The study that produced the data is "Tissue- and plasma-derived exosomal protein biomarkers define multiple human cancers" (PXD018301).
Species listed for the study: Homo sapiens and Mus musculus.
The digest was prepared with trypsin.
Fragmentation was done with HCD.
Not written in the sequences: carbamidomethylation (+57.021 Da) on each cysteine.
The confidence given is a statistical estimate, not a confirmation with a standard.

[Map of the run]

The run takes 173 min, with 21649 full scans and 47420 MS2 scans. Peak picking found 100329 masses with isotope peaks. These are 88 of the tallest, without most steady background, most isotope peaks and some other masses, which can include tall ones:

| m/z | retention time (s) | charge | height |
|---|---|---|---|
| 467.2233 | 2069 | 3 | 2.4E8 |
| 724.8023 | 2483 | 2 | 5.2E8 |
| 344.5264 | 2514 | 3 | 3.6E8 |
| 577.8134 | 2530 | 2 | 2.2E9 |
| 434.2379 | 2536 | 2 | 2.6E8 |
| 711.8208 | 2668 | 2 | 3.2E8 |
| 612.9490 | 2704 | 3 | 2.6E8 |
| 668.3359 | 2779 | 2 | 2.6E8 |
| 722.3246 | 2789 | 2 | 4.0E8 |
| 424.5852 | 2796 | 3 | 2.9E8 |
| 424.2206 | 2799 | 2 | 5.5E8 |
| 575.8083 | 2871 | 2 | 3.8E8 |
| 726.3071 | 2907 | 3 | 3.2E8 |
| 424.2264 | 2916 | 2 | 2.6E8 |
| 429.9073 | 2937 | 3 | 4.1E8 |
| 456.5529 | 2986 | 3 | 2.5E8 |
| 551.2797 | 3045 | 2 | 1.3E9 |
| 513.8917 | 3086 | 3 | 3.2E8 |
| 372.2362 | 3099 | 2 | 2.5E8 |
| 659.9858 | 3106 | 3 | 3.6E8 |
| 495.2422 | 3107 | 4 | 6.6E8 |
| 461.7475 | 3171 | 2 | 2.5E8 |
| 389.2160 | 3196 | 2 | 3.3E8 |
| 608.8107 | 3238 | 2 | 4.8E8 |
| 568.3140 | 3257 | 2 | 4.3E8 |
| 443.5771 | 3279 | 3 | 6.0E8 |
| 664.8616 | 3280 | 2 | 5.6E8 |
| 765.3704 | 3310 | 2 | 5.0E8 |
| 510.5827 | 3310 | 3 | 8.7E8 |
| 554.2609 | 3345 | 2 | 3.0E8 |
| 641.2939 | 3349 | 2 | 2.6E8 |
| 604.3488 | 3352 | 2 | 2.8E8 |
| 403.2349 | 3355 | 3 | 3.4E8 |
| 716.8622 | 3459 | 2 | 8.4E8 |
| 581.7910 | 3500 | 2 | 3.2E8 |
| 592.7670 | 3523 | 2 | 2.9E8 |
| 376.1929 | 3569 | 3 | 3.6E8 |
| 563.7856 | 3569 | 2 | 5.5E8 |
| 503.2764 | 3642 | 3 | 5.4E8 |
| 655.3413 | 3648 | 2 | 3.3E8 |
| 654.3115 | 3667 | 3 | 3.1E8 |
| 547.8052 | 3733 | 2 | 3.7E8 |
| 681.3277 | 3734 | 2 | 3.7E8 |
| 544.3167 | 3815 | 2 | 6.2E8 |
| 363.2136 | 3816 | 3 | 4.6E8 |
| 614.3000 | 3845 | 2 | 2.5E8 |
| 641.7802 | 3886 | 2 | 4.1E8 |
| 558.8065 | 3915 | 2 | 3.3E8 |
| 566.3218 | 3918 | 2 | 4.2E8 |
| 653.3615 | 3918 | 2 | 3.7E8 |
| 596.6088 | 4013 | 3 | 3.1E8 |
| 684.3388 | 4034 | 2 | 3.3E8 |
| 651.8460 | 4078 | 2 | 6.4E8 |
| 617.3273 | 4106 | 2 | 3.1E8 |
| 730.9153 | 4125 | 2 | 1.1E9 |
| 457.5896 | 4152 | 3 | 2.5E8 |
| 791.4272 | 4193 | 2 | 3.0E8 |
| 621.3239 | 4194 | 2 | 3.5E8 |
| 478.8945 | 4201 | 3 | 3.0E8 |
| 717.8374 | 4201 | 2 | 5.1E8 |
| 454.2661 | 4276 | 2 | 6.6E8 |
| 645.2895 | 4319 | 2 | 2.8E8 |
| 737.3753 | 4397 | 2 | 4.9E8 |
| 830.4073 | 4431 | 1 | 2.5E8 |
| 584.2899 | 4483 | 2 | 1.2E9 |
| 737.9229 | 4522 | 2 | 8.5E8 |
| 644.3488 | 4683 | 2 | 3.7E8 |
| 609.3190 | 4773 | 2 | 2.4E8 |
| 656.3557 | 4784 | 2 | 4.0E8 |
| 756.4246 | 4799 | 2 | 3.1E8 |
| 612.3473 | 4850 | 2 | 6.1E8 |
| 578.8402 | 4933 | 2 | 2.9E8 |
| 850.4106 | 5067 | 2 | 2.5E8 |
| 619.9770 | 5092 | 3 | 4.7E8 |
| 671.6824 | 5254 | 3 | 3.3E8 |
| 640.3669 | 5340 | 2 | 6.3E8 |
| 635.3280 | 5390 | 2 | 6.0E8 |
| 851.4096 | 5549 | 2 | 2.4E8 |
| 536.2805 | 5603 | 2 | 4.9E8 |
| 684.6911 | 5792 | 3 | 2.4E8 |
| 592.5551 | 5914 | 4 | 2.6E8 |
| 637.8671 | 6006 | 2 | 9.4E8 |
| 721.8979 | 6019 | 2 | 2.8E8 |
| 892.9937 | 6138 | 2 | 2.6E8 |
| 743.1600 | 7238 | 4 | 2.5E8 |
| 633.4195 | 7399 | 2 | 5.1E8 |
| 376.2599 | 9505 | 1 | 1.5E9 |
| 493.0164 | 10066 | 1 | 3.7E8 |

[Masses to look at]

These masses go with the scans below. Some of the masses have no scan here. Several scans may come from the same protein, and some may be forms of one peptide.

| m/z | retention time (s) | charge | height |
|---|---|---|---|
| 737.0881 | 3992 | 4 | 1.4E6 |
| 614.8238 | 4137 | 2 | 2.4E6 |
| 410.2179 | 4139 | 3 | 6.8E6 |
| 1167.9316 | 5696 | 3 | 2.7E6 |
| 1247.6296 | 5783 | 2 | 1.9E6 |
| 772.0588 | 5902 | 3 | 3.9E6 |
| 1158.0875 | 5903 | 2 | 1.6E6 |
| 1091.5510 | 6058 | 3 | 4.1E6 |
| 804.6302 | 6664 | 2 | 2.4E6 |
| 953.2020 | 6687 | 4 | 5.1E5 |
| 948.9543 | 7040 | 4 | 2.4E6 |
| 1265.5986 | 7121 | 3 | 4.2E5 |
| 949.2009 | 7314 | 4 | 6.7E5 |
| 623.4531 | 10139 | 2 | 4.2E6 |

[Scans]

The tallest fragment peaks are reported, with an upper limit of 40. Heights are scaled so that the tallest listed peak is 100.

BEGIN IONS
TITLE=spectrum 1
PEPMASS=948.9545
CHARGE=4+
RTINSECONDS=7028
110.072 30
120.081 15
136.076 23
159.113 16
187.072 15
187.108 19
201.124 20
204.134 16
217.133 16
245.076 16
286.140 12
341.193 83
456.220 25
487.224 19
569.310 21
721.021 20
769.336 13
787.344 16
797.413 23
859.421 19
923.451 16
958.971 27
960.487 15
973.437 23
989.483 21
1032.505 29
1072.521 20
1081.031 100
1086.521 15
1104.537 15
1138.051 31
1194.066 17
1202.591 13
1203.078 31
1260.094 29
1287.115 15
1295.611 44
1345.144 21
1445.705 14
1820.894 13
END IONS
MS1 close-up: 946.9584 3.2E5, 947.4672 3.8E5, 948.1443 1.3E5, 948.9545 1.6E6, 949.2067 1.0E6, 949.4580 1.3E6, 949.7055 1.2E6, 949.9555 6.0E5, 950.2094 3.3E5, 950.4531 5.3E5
Leading candidate: VSNGAGTMSVSLVADENPFAQGALRSEDCFILDHGK
Certainty: 0.90
Runners-up: none found
Explained peaks: {"204.134": "y(2)", "341.193": "y(3)", "456.220": "y(4)", "569.310": "y(5)", "989.483": "y(8)", "859.421": "y(15)(2+)", "923.451": "y(16)(2+)", "958.971": "y(17)(2+)", "1032.505": "y(18)(2+)", "1081.031": "y(19)(2+)", "721.021": "y(19)(3+)", "1138.051": "y(20)(2+)", "1260.094": "y(22)(2+)", "1295.611": "y(23)(2+)", "187.108": "b(2)", "1104.537": "b(12)", "1345.144": "b(27)(2+)", "1072.521": "y(19)-NH3(2+)", "1194.066": "y(21)-NH3(2+)", "787.344": "b(9)-H2O", "973.437": "b(11)-H2O", "1086.521": "b(12)-H2O", "159.113": "a(2)", "187.072": "int(AD)", "201.124": "int(SL)", "245.076": "int(DE)", "286.140": "int(VAD)", "110.072": "H immonium", "120.081": "F immonium"}

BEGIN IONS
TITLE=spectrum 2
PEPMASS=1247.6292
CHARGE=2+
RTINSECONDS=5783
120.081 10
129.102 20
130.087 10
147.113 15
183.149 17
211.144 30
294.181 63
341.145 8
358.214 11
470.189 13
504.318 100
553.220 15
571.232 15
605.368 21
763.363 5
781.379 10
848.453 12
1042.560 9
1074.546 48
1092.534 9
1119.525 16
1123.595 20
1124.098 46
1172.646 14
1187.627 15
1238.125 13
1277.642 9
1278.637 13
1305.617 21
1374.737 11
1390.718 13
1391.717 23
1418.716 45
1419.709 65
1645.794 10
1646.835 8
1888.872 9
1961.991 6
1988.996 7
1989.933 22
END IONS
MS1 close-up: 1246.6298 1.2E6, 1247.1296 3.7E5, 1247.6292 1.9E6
Leading candidate: MDYPRQTQVSVLPEGGETPLFK as its M+2 isotope
Certainty: 0.90
Runners-up: none found
Explained peaks: {"147.113": "y(1)", "294.181": "y(2)", "504.318": "y(4)", "605.368": "y(5)", "848.453": "y(8)", "1074.546": "y(10)", "1187.627": "y(11)", "1123.595": "y(20)(2+)", "1119.525": "b(9)", "1305.617": "b(11)", "1418.716": "b(12)", "129.102": "y(1)-H2O", "130.087": "y(1)-NH3", "1390.718": "a(12)", "1238.125": "prec-NH3(2+)", "183.149": "int(LP-CO)", "211.144": "int(LP)", "341.145": "int(PEGG)", "358.214": "int(PLF)", "470.189": "int(PEGGE)", "571.232": "int(PEGGET)", "120.081": "F immonium", "1124.098": "y(20)(2+) isotope", "1391.717": "a(12) isotope", "1419.709": "b(12) isotope"}

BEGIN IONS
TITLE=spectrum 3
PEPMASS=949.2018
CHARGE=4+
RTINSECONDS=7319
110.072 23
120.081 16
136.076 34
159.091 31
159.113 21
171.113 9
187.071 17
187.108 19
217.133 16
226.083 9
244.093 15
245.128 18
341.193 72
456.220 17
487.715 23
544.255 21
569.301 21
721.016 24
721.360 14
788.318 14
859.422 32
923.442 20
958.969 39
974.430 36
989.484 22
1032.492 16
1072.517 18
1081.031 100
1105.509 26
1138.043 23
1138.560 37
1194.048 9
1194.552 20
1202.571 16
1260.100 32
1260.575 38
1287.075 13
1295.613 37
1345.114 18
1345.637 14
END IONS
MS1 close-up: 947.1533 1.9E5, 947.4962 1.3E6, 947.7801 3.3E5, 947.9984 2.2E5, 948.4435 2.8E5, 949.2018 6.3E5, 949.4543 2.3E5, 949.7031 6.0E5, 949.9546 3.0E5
Compared with scan 1, the neutral mass is about 0.99 Da heavier. Shared peaks include that scan's y(16)(2+), y(17)(2+), y(18)(2+), y(19)(2+), y(19)(3+), y(20)(2+), y(22)(2+) and y(23)(2+). Shifted by that mass, divided by the ion's charge: scan 1's b(12) to 1105.509, b(27)(2+) to 1345.637.
Leading candidate: VSN[Deamidated]GAGTMSVSLVADENPFAQGALRSEDCFILDHGK
Certainty: 0.75
Runners-up: none found
Explained peaks: {"341.193": "y(3)", "456.220": "y(4)", "569.301": "y(5)", "989.484": "y(8)", "859.422": "y(15)(2+)", "923.442": "y(16)(2+)", "958.969": "y(17)(2+)", "1032.492": "y(18)(2+)", "1081.031": "y(19)(2+)", "721.016": "y(19)(3+)", "1138.043": "y(20)(2+)", "1202.571": "y(21)(2+)", "1260.100": "y(22)(2+)", "1295.613": "y(23)(2+)", "1345.114": "y(24)(2+)", "187.108": "b(2)", "1105.509": "b(12)", "1345.637": "b(27)(2+)", "544.255": "y(9)-NH3(2+)", "1072.517": "y(19)-NH3(2+)", "1194.048": "y(21)-NH3(2+)", "1287.075": "y(23)-NH3(2+)", "788.318": "b(9)-H2O", "974.430": "b(11)-H2O", "159.113": "a(2)", "171.113": "int(VA)", "187.071": "int(AD)", "217.133": "int(PF-CO)", "226.083": "int(EN-H2O)", "244.093": "int(EN)", "245.128": "int(PF)", "110.072": "H immonium", "120.081": "F immonium", "1194.552": "y(21)-NH3(2+) isotope"}

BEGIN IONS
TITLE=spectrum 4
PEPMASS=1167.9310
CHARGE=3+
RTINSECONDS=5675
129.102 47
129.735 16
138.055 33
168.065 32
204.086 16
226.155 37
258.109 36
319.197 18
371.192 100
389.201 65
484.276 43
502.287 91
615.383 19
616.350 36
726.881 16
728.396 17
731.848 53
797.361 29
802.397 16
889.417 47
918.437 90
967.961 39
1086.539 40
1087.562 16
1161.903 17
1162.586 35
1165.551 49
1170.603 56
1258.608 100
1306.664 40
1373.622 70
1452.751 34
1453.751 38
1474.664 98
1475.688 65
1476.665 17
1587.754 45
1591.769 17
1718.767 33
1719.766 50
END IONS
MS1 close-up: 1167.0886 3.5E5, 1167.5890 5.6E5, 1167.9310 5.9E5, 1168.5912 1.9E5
Leading candidate: ARVHVSEEGAEPEAMLEVLGPKPALPAGTEDTAK as its M+2 isotope
Certainty: 0.90
Runners-up: none found
Explained peaks: {"319.197": "y(3)", "889.417": "y(9)", "1170.603": "y(12)", "1452.751": "y(15)", "726.881": "y(15)(2+)", "1165.551": "b(11)", "731.848": "b(14)(2+)", "797.361": "b(15)(2+)", "918.437": "b(17)(2+)", "967.961": "b(18)(2+)", "129.102": "y(1)-H2O", "1373.622": "b(13)-H2O", "258.109": "int(EGA)", "1453.751": "y(15) isotope"}

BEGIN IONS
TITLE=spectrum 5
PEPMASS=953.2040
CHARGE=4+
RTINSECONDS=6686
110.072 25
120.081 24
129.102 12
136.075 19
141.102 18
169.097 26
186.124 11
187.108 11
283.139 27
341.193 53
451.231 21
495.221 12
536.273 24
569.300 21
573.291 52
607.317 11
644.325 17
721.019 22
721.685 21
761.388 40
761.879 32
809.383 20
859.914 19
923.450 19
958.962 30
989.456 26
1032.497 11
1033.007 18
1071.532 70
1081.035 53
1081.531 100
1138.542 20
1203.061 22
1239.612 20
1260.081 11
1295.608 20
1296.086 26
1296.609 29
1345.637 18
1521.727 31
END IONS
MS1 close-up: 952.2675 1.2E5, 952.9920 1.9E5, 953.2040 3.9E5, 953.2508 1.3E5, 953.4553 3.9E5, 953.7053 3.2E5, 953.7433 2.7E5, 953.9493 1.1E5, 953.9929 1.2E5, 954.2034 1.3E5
Leading candidate: VSNGAGTM[Oxidation]SVSLVADEN[Deamidated]PFAQGALRSEDCFILDHGK
Certainty: 0.45
Runners-up: VSNGAGTM[Oxidation]SVSLVADENPFAQGALRSEDCFILDHGK as its M+1 isotope (0.40)
Either deamidation, or the instrument picked a heavier isotope.
Explained peaks (top candidate): {"341.193": "y(3)", "569.300": "y(5)", "573.291": "y(15)(3+)", "923.450": "y(16)(2+)", "958.962": "y(17)(2+)", "1032.497": "y(18)(2+)", "1081.035": "y(19)(2+)", "721.019": "y(19)(3+)", "1138.542": "y(20)(2+)", "1203.061": "y(21)(2+)", "1296.086": "y(23)(2+)", "1345.637": "y(24)(2+)", "187.108": "b(2)", "129.102": "y(1)-H2O", "186.124": "y(2)-H2O", "169.097": "b(2)-H2O", "283.139": "b(3)-H2O", "110.072": "H immonium", "120.081": "F immonium", "1033.007": "y(18)(2+) isotope", "1081.531": "y(19)(2+) isotope"}

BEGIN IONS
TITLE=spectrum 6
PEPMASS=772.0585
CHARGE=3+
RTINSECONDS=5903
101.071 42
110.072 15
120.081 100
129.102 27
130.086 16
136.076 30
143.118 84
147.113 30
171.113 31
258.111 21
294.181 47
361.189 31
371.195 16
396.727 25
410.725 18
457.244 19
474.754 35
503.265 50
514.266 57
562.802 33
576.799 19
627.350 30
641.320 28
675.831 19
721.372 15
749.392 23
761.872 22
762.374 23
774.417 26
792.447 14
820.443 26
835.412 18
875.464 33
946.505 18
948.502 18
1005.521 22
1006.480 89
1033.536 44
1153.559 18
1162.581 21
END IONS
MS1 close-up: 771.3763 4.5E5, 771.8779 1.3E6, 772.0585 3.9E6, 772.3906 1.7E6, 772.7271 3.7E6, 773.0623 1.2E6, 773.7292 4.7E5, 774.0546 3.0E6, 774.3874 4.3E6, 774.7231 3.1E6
Leading candidate: AVQHREVQGFESATFLGYFK
Certainty: 0.99
Runners-up: none found
Explained peaks: {"147.113": "y(1)", "294.181": "y(2)", "457.244": "y(3)", "514.266": "y(4)", "627.350": "y(5)", "774.417": "y(6)", "875.464": "y(7)", "946.505": "y(8)", "1033.536": "y(9)", "1162.581": "y(10)", "171.113": "b(2)", "721.372": "b(6)", "361.189": "b(6)(2+)", "820.443": "b(7)", "410.725": "b(7)(2+)", "948.502": "b(8)", "474.754": "b(8)(2+)", "1005.521": "b(9)", "503.265": "b(9)(2+)", "576.799": "b(10)(2+)", "641.320": "b(11)(2+)", "129.102": "y(1)-H2O", "130.086": "y(1)-NH3", "675.831": "b(12)-H2O(2+)", "761.872": "b(14)-H2O(2+)", "835.412": "b(15)-H2O(2+)", "143.118": "a(2)", "792.447": "a(7)", "101.071": "Q immonium", "110.072": "H immonium", "120.081": "F immonium", "136.076": "Y immonium", "762.374": "b(14)-H2O(2+) isotope"}

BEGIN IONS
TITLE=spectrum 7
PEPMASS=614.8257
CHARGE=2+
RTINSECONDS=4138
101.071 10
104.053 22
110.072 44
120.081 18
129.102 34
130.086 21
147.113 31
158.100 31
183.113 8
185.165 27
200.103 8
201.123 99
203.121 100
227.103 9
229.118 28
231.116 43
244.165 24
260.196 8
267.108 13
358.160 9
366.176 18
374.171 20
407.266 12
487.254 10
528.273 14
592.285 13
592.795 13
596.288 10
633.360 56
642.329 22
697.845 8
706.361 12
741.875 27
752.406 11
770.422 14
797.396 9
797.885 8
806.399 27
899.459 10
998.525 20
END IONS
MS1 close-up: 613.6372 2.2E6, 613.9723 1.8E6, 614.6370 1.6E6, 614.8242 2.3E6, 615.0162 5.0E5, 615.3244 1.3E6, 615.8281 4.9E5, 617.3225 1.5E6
Leading candidate: MVVEHPEFLK
Certainty: 0.99
Runners-up: none found
Explained peaks: {"147.113": "y(1)", "260.196": "y(2)", "407.266": "y(3)", "633.360": "y(5)", "770.422": "y(6)", "899.459": "y(7)", "998.525": "y(8)", "231.116": "b(2)", "596.288": "b(5)", "129.102": "y(1)-H2O", "130.086": "y(1)-NH3", "752.406": "y(6)-H2O", "203.121": "a(2)", "201.123": "int(VE-CO)", "227.103": "int(PE)", "229.118": "int(VE)", "267.108": "int(EH)", "366.176": "int(VEH)", "374.171": "int(PEF)", "487.254": "int(PEFL)", "104.053": "M immonium", "110.072": "H immonium", "120.081": "F immonium"}

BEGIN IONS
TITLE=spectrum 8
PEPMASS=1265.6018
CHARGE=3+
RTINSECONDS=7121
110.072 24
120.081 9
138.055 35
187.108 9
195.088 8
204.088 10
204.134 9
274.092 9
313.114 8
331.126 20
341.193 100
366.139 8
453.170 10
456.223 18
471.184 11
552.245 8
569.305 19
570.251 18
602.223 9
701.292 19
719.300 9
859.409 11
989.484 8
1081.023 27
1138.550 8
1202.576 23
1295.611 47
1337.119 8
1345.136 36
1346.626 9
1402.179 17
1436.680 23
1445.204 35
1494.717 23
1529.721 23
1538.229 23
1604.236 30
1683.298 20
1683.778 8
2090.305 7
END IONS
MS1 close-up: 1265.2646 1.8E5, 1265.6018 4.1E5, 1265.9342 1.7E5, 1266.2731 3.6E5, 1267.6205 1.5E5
Leading candidate: VSN[Deamidated]GAGTMSVSLVADENPFAQGALRSEDCFILDHGK as its M+1 isotope
Certainty: 0.90
Runners-up: none found
Explained peaks: {"204.134": "y(2)", "341.193": "y(3)", "456.223": "y(4)", "569.305": "y(5)", "989.484": "y(8)", "859.409": "y(15)(2+)", "1081.023": "y(19)(2+)", "1202.576": "y(21)(2+)", "1295.611": "y(23)(2+)", "1345.136": "y(24)(2+)", "1445.204": "y(26)(2+)", "1494.717": "y(27)(2+)", "1538.229": "y(28)(2+)", "187.108": "b(2)", "719.300": "b(8)", "1436.680": "y(26)-NH3(2+)", "1529.721": "y(28)-NH3(2+)", "570.251": "b(7)-H2O", "701.292": "b(8)-H2O", "1337.119": "b(27)-NH3(2+)", "1604.236": "b(31)-H2O(2+)", "195.088": "int(HG)", "331.126": "int(SN[Deamidated]GA)", "110.072": "H immonium", "120.081": "F immonium"}

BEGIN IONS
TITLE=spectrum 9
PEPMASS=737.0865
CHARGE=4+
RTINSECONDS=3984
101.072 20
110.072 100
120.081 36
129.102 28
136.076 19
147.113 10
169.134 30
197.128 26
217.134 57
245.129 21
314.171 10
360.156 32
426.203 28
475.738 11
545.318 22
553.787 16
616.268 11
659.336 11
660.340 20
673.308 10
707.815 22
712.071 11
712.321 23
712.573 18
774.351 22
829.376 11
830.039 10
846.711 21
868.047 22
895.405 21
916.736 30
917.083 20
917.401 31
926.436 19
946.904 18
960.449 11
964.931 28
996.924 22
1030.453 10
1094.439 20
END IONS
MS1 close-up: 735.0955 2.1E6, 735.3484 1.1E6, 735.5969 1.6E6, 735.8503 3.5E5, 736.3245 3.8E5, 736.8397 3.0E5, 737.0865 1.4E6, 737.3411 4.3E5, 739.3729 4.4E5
Leading candidate: VPFDAATLHTSTAMAAQHGM[Oxidation]DDDGRGQK as its M+1 isotope
Certainty: 0.75
Runners-up: VPFDAATLHTSTAMAAQ[Deamidated]HGM[Oxidation]DDDGRGQK (0.10)
Either deamidation, or the instrument picked a heavier isotope.
Explained peaks (top candidate): {"147.113": "y(1)", "545.318": "y(5)", "660.340": "y(6)", "1094.439": "y(10)", "616.268": "y(11)(2+)", "996.924": "y(19)(2+)", "829.376": "y(24)(3+)", "916.736": "y(26)(3+)", "712.071": "y(27)(4+)", "197.128": "b(2)", "129.102": "y(1)-H2O", "1030.453": "y(10)-CH4SO", "964.931": "y(19)-CH4SO(2+)", "169.134": "a(2)", "360.156": "int(PFD)", "101.072": "Q immonium", "110.072": "H immonium", "120.081": "F immonium", "712.321": "y(27)(4+) isotope", "712.573": "y(27)(4+) 2nd isotope"}

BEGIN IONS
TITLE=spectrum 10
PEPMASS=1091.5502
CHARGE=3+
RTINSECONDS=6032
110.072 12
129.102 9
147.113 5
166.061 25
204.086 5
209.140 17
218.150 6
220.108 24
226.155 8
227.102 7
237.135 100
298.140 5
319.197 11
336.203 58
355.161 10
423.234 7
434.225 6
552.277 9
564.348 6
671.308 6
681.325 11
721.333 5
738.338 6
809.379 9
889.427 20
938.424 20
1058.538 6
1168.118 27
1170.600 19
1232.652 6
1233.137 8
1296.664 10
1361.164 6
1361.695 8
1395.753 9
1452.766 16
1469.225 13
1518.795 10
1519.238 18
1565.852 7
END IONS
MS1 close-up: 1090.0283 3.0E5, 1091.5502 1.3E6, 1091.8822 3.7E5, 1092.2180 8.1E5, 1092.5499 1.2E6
Leading candidate: VHVSEEGAEPEAMLEVLGPKPALPAGTEDTAK
Certainty: 0.99
Runners-up: none found
Explained peaks: {"147.113": "y(1)", "218.150": "y(2)", "319.197": "y(3)", "434.225": "y(4)", "721.333": "y(7)", "889.427": "y(9)", "1170.600": "y(12)", "1395.753": "y(14)", "1452.766": "y(15)", "1565.852": "y(16)", "1168.118": "y(23)(2+)", "1296.664": "y(26)(2+)", "1469.225": "y(29)(2+)", "237.135": "b(2)", "336.203": "b(3)", "423.234": "b(4)", "552.277": "b(5)", "681.325": "b(6)", "738.338": "b(7)", "809.379": "b(8)", "938.424": "b(9)", "129.102": "y(1)-H2O", "1519.238": "b(30)-H2O(2+)", "209.140": "a(2)", "226.155": "int(PK)", "227.102": "int(EP)", "298.140": "int(AEP)", "355.161": "int(GAEP)", "671.308": "int(PEAMLE)", "110.072": "H immonium"}

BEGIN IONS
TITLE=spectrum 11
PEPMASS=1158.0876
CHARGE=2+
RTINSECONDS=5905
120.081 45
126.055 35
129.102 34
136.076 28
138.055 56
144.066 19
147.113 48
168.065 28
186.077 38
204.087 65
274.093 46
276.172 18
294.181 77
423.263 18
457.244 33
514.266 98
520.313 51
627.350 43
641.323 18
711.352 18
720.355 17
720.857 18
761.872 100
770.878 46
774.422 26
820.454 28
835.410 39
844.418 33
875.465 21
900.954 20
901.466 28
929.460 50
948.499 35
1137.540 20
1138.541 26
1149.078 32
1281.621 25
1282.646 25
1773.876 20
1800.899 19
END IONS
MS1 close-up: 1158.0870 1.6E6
Leading candidate: AVQHREVQGFESATFLGYFK as its M+1 isotope
Certainty: 0.99
Runners-up: none found
Explained peaks: {"147.113": "y(1)", "294.181": "y(2)", "457.244": "y(3)", "514.266": "y(4)", "627.350": "y(5)", "774.422": "y(6)", "875.465": "y(7)", "948.499": "b(8)", "641.323": "b(11)(2+)", "720.355": "b(13)(2+)", "770.878": "b(14)(2+)", "844.418": "b(15)(2+)", "1800.899": "b(16)", "900.954": "b(16)(2+)", "929.460": "b(17)(2+)", "129.102": "y(1)-H2O", "276.172": "y(2)-H2O", "711.352": "b(13)-H2O(2+)", "761.872": "b(14)-H2O(2+)", "835.410": "b(15)-H2O(2+)", "1149.078": "prec-NH3(2+)", "120.081": "F immonium", "136.076": "Y immonium", "720.857": "b(13)(2+) isotope"}

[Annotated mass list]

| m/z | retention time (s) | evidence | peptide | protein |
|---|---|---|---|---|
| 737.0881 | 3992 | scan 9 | VPFDAATLHTSTAMAAQHGM[Oxidation]DDDGRGQK as its M+1 isotope (uncertain) | GSN of Bos taurus, a contaminant |
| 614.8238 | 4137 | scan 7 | MVVEHPEFLK | GSN of Bos taurus, a contaminant |
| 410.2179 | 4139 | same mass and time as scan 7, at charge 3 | MVVEHPEFLK | GSN of Bos taurus, a contaminant |
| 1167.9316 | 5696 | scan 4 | ARVHVSEEGAEPEAMLEVLGPKPALPAGTEDTAK as its M+2 isotope | GSN of Bos taurus, a contaminant |
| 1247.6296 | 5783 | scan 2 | MDYPRQTQVSVLPEGGETPLFK as its M+2 isotope | GSN of Bos taurus, a contaminant |
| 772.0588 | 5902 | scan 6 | AVQHREVQGFESATFLGYFK | GSN of Bos taurus, a contaminant |
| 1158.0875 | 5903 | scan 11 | AVQHREVQGFESATFLGYFK as its M+1 isotope | GSN of Bos taurus, a contaminant |
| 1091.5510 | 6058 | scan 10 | VHVSEEGAEPEAMLEVLGPKPALPAGTEDTAK | GSN of Bos taurus, a contaminant |
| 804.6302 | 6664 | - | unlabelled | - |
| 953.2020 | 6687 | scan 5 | VSNGAGTM[Oxidation]SVSLVADEN[Deamidated]PFAQGALRSEDCFILDHGK (uncertain) | GSN of Bos taurus, a contaminant |
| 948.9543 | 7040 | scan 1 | VSNGAGTMSVSLVADENPFAQGALRSEDCFILDHGK | GSN of Bos taurus, a contaminant |
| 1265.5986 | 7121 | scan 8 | VSN[Deamidated]GAGTMSVSLVADENPFAQGALRSEDCFILDHGK as its M+1 isotope | GSN of Bos taurus, a contaminant |
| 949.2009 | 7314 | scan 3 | VSN[Deamidated]GAGTMSVSLVADENPFAQGALRSEDCFILDHGK (uncertain) | GSN of Bos taurus, a contaminant, if the peptide is right |
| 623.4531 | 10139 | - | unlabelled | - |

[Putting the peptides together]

- Scans 1, 2, 4, 5, 6, 7, 8, 9, 10 and 11: 7 peptides of Gelsolin (GSN, Q3SX14, Bos taurus), a common contaminant. These scans cover residues 1-10, 92-111, 205-238, 252-287, 318-339 and 369-396 of its 731 residues. Scan 3 may belong here too.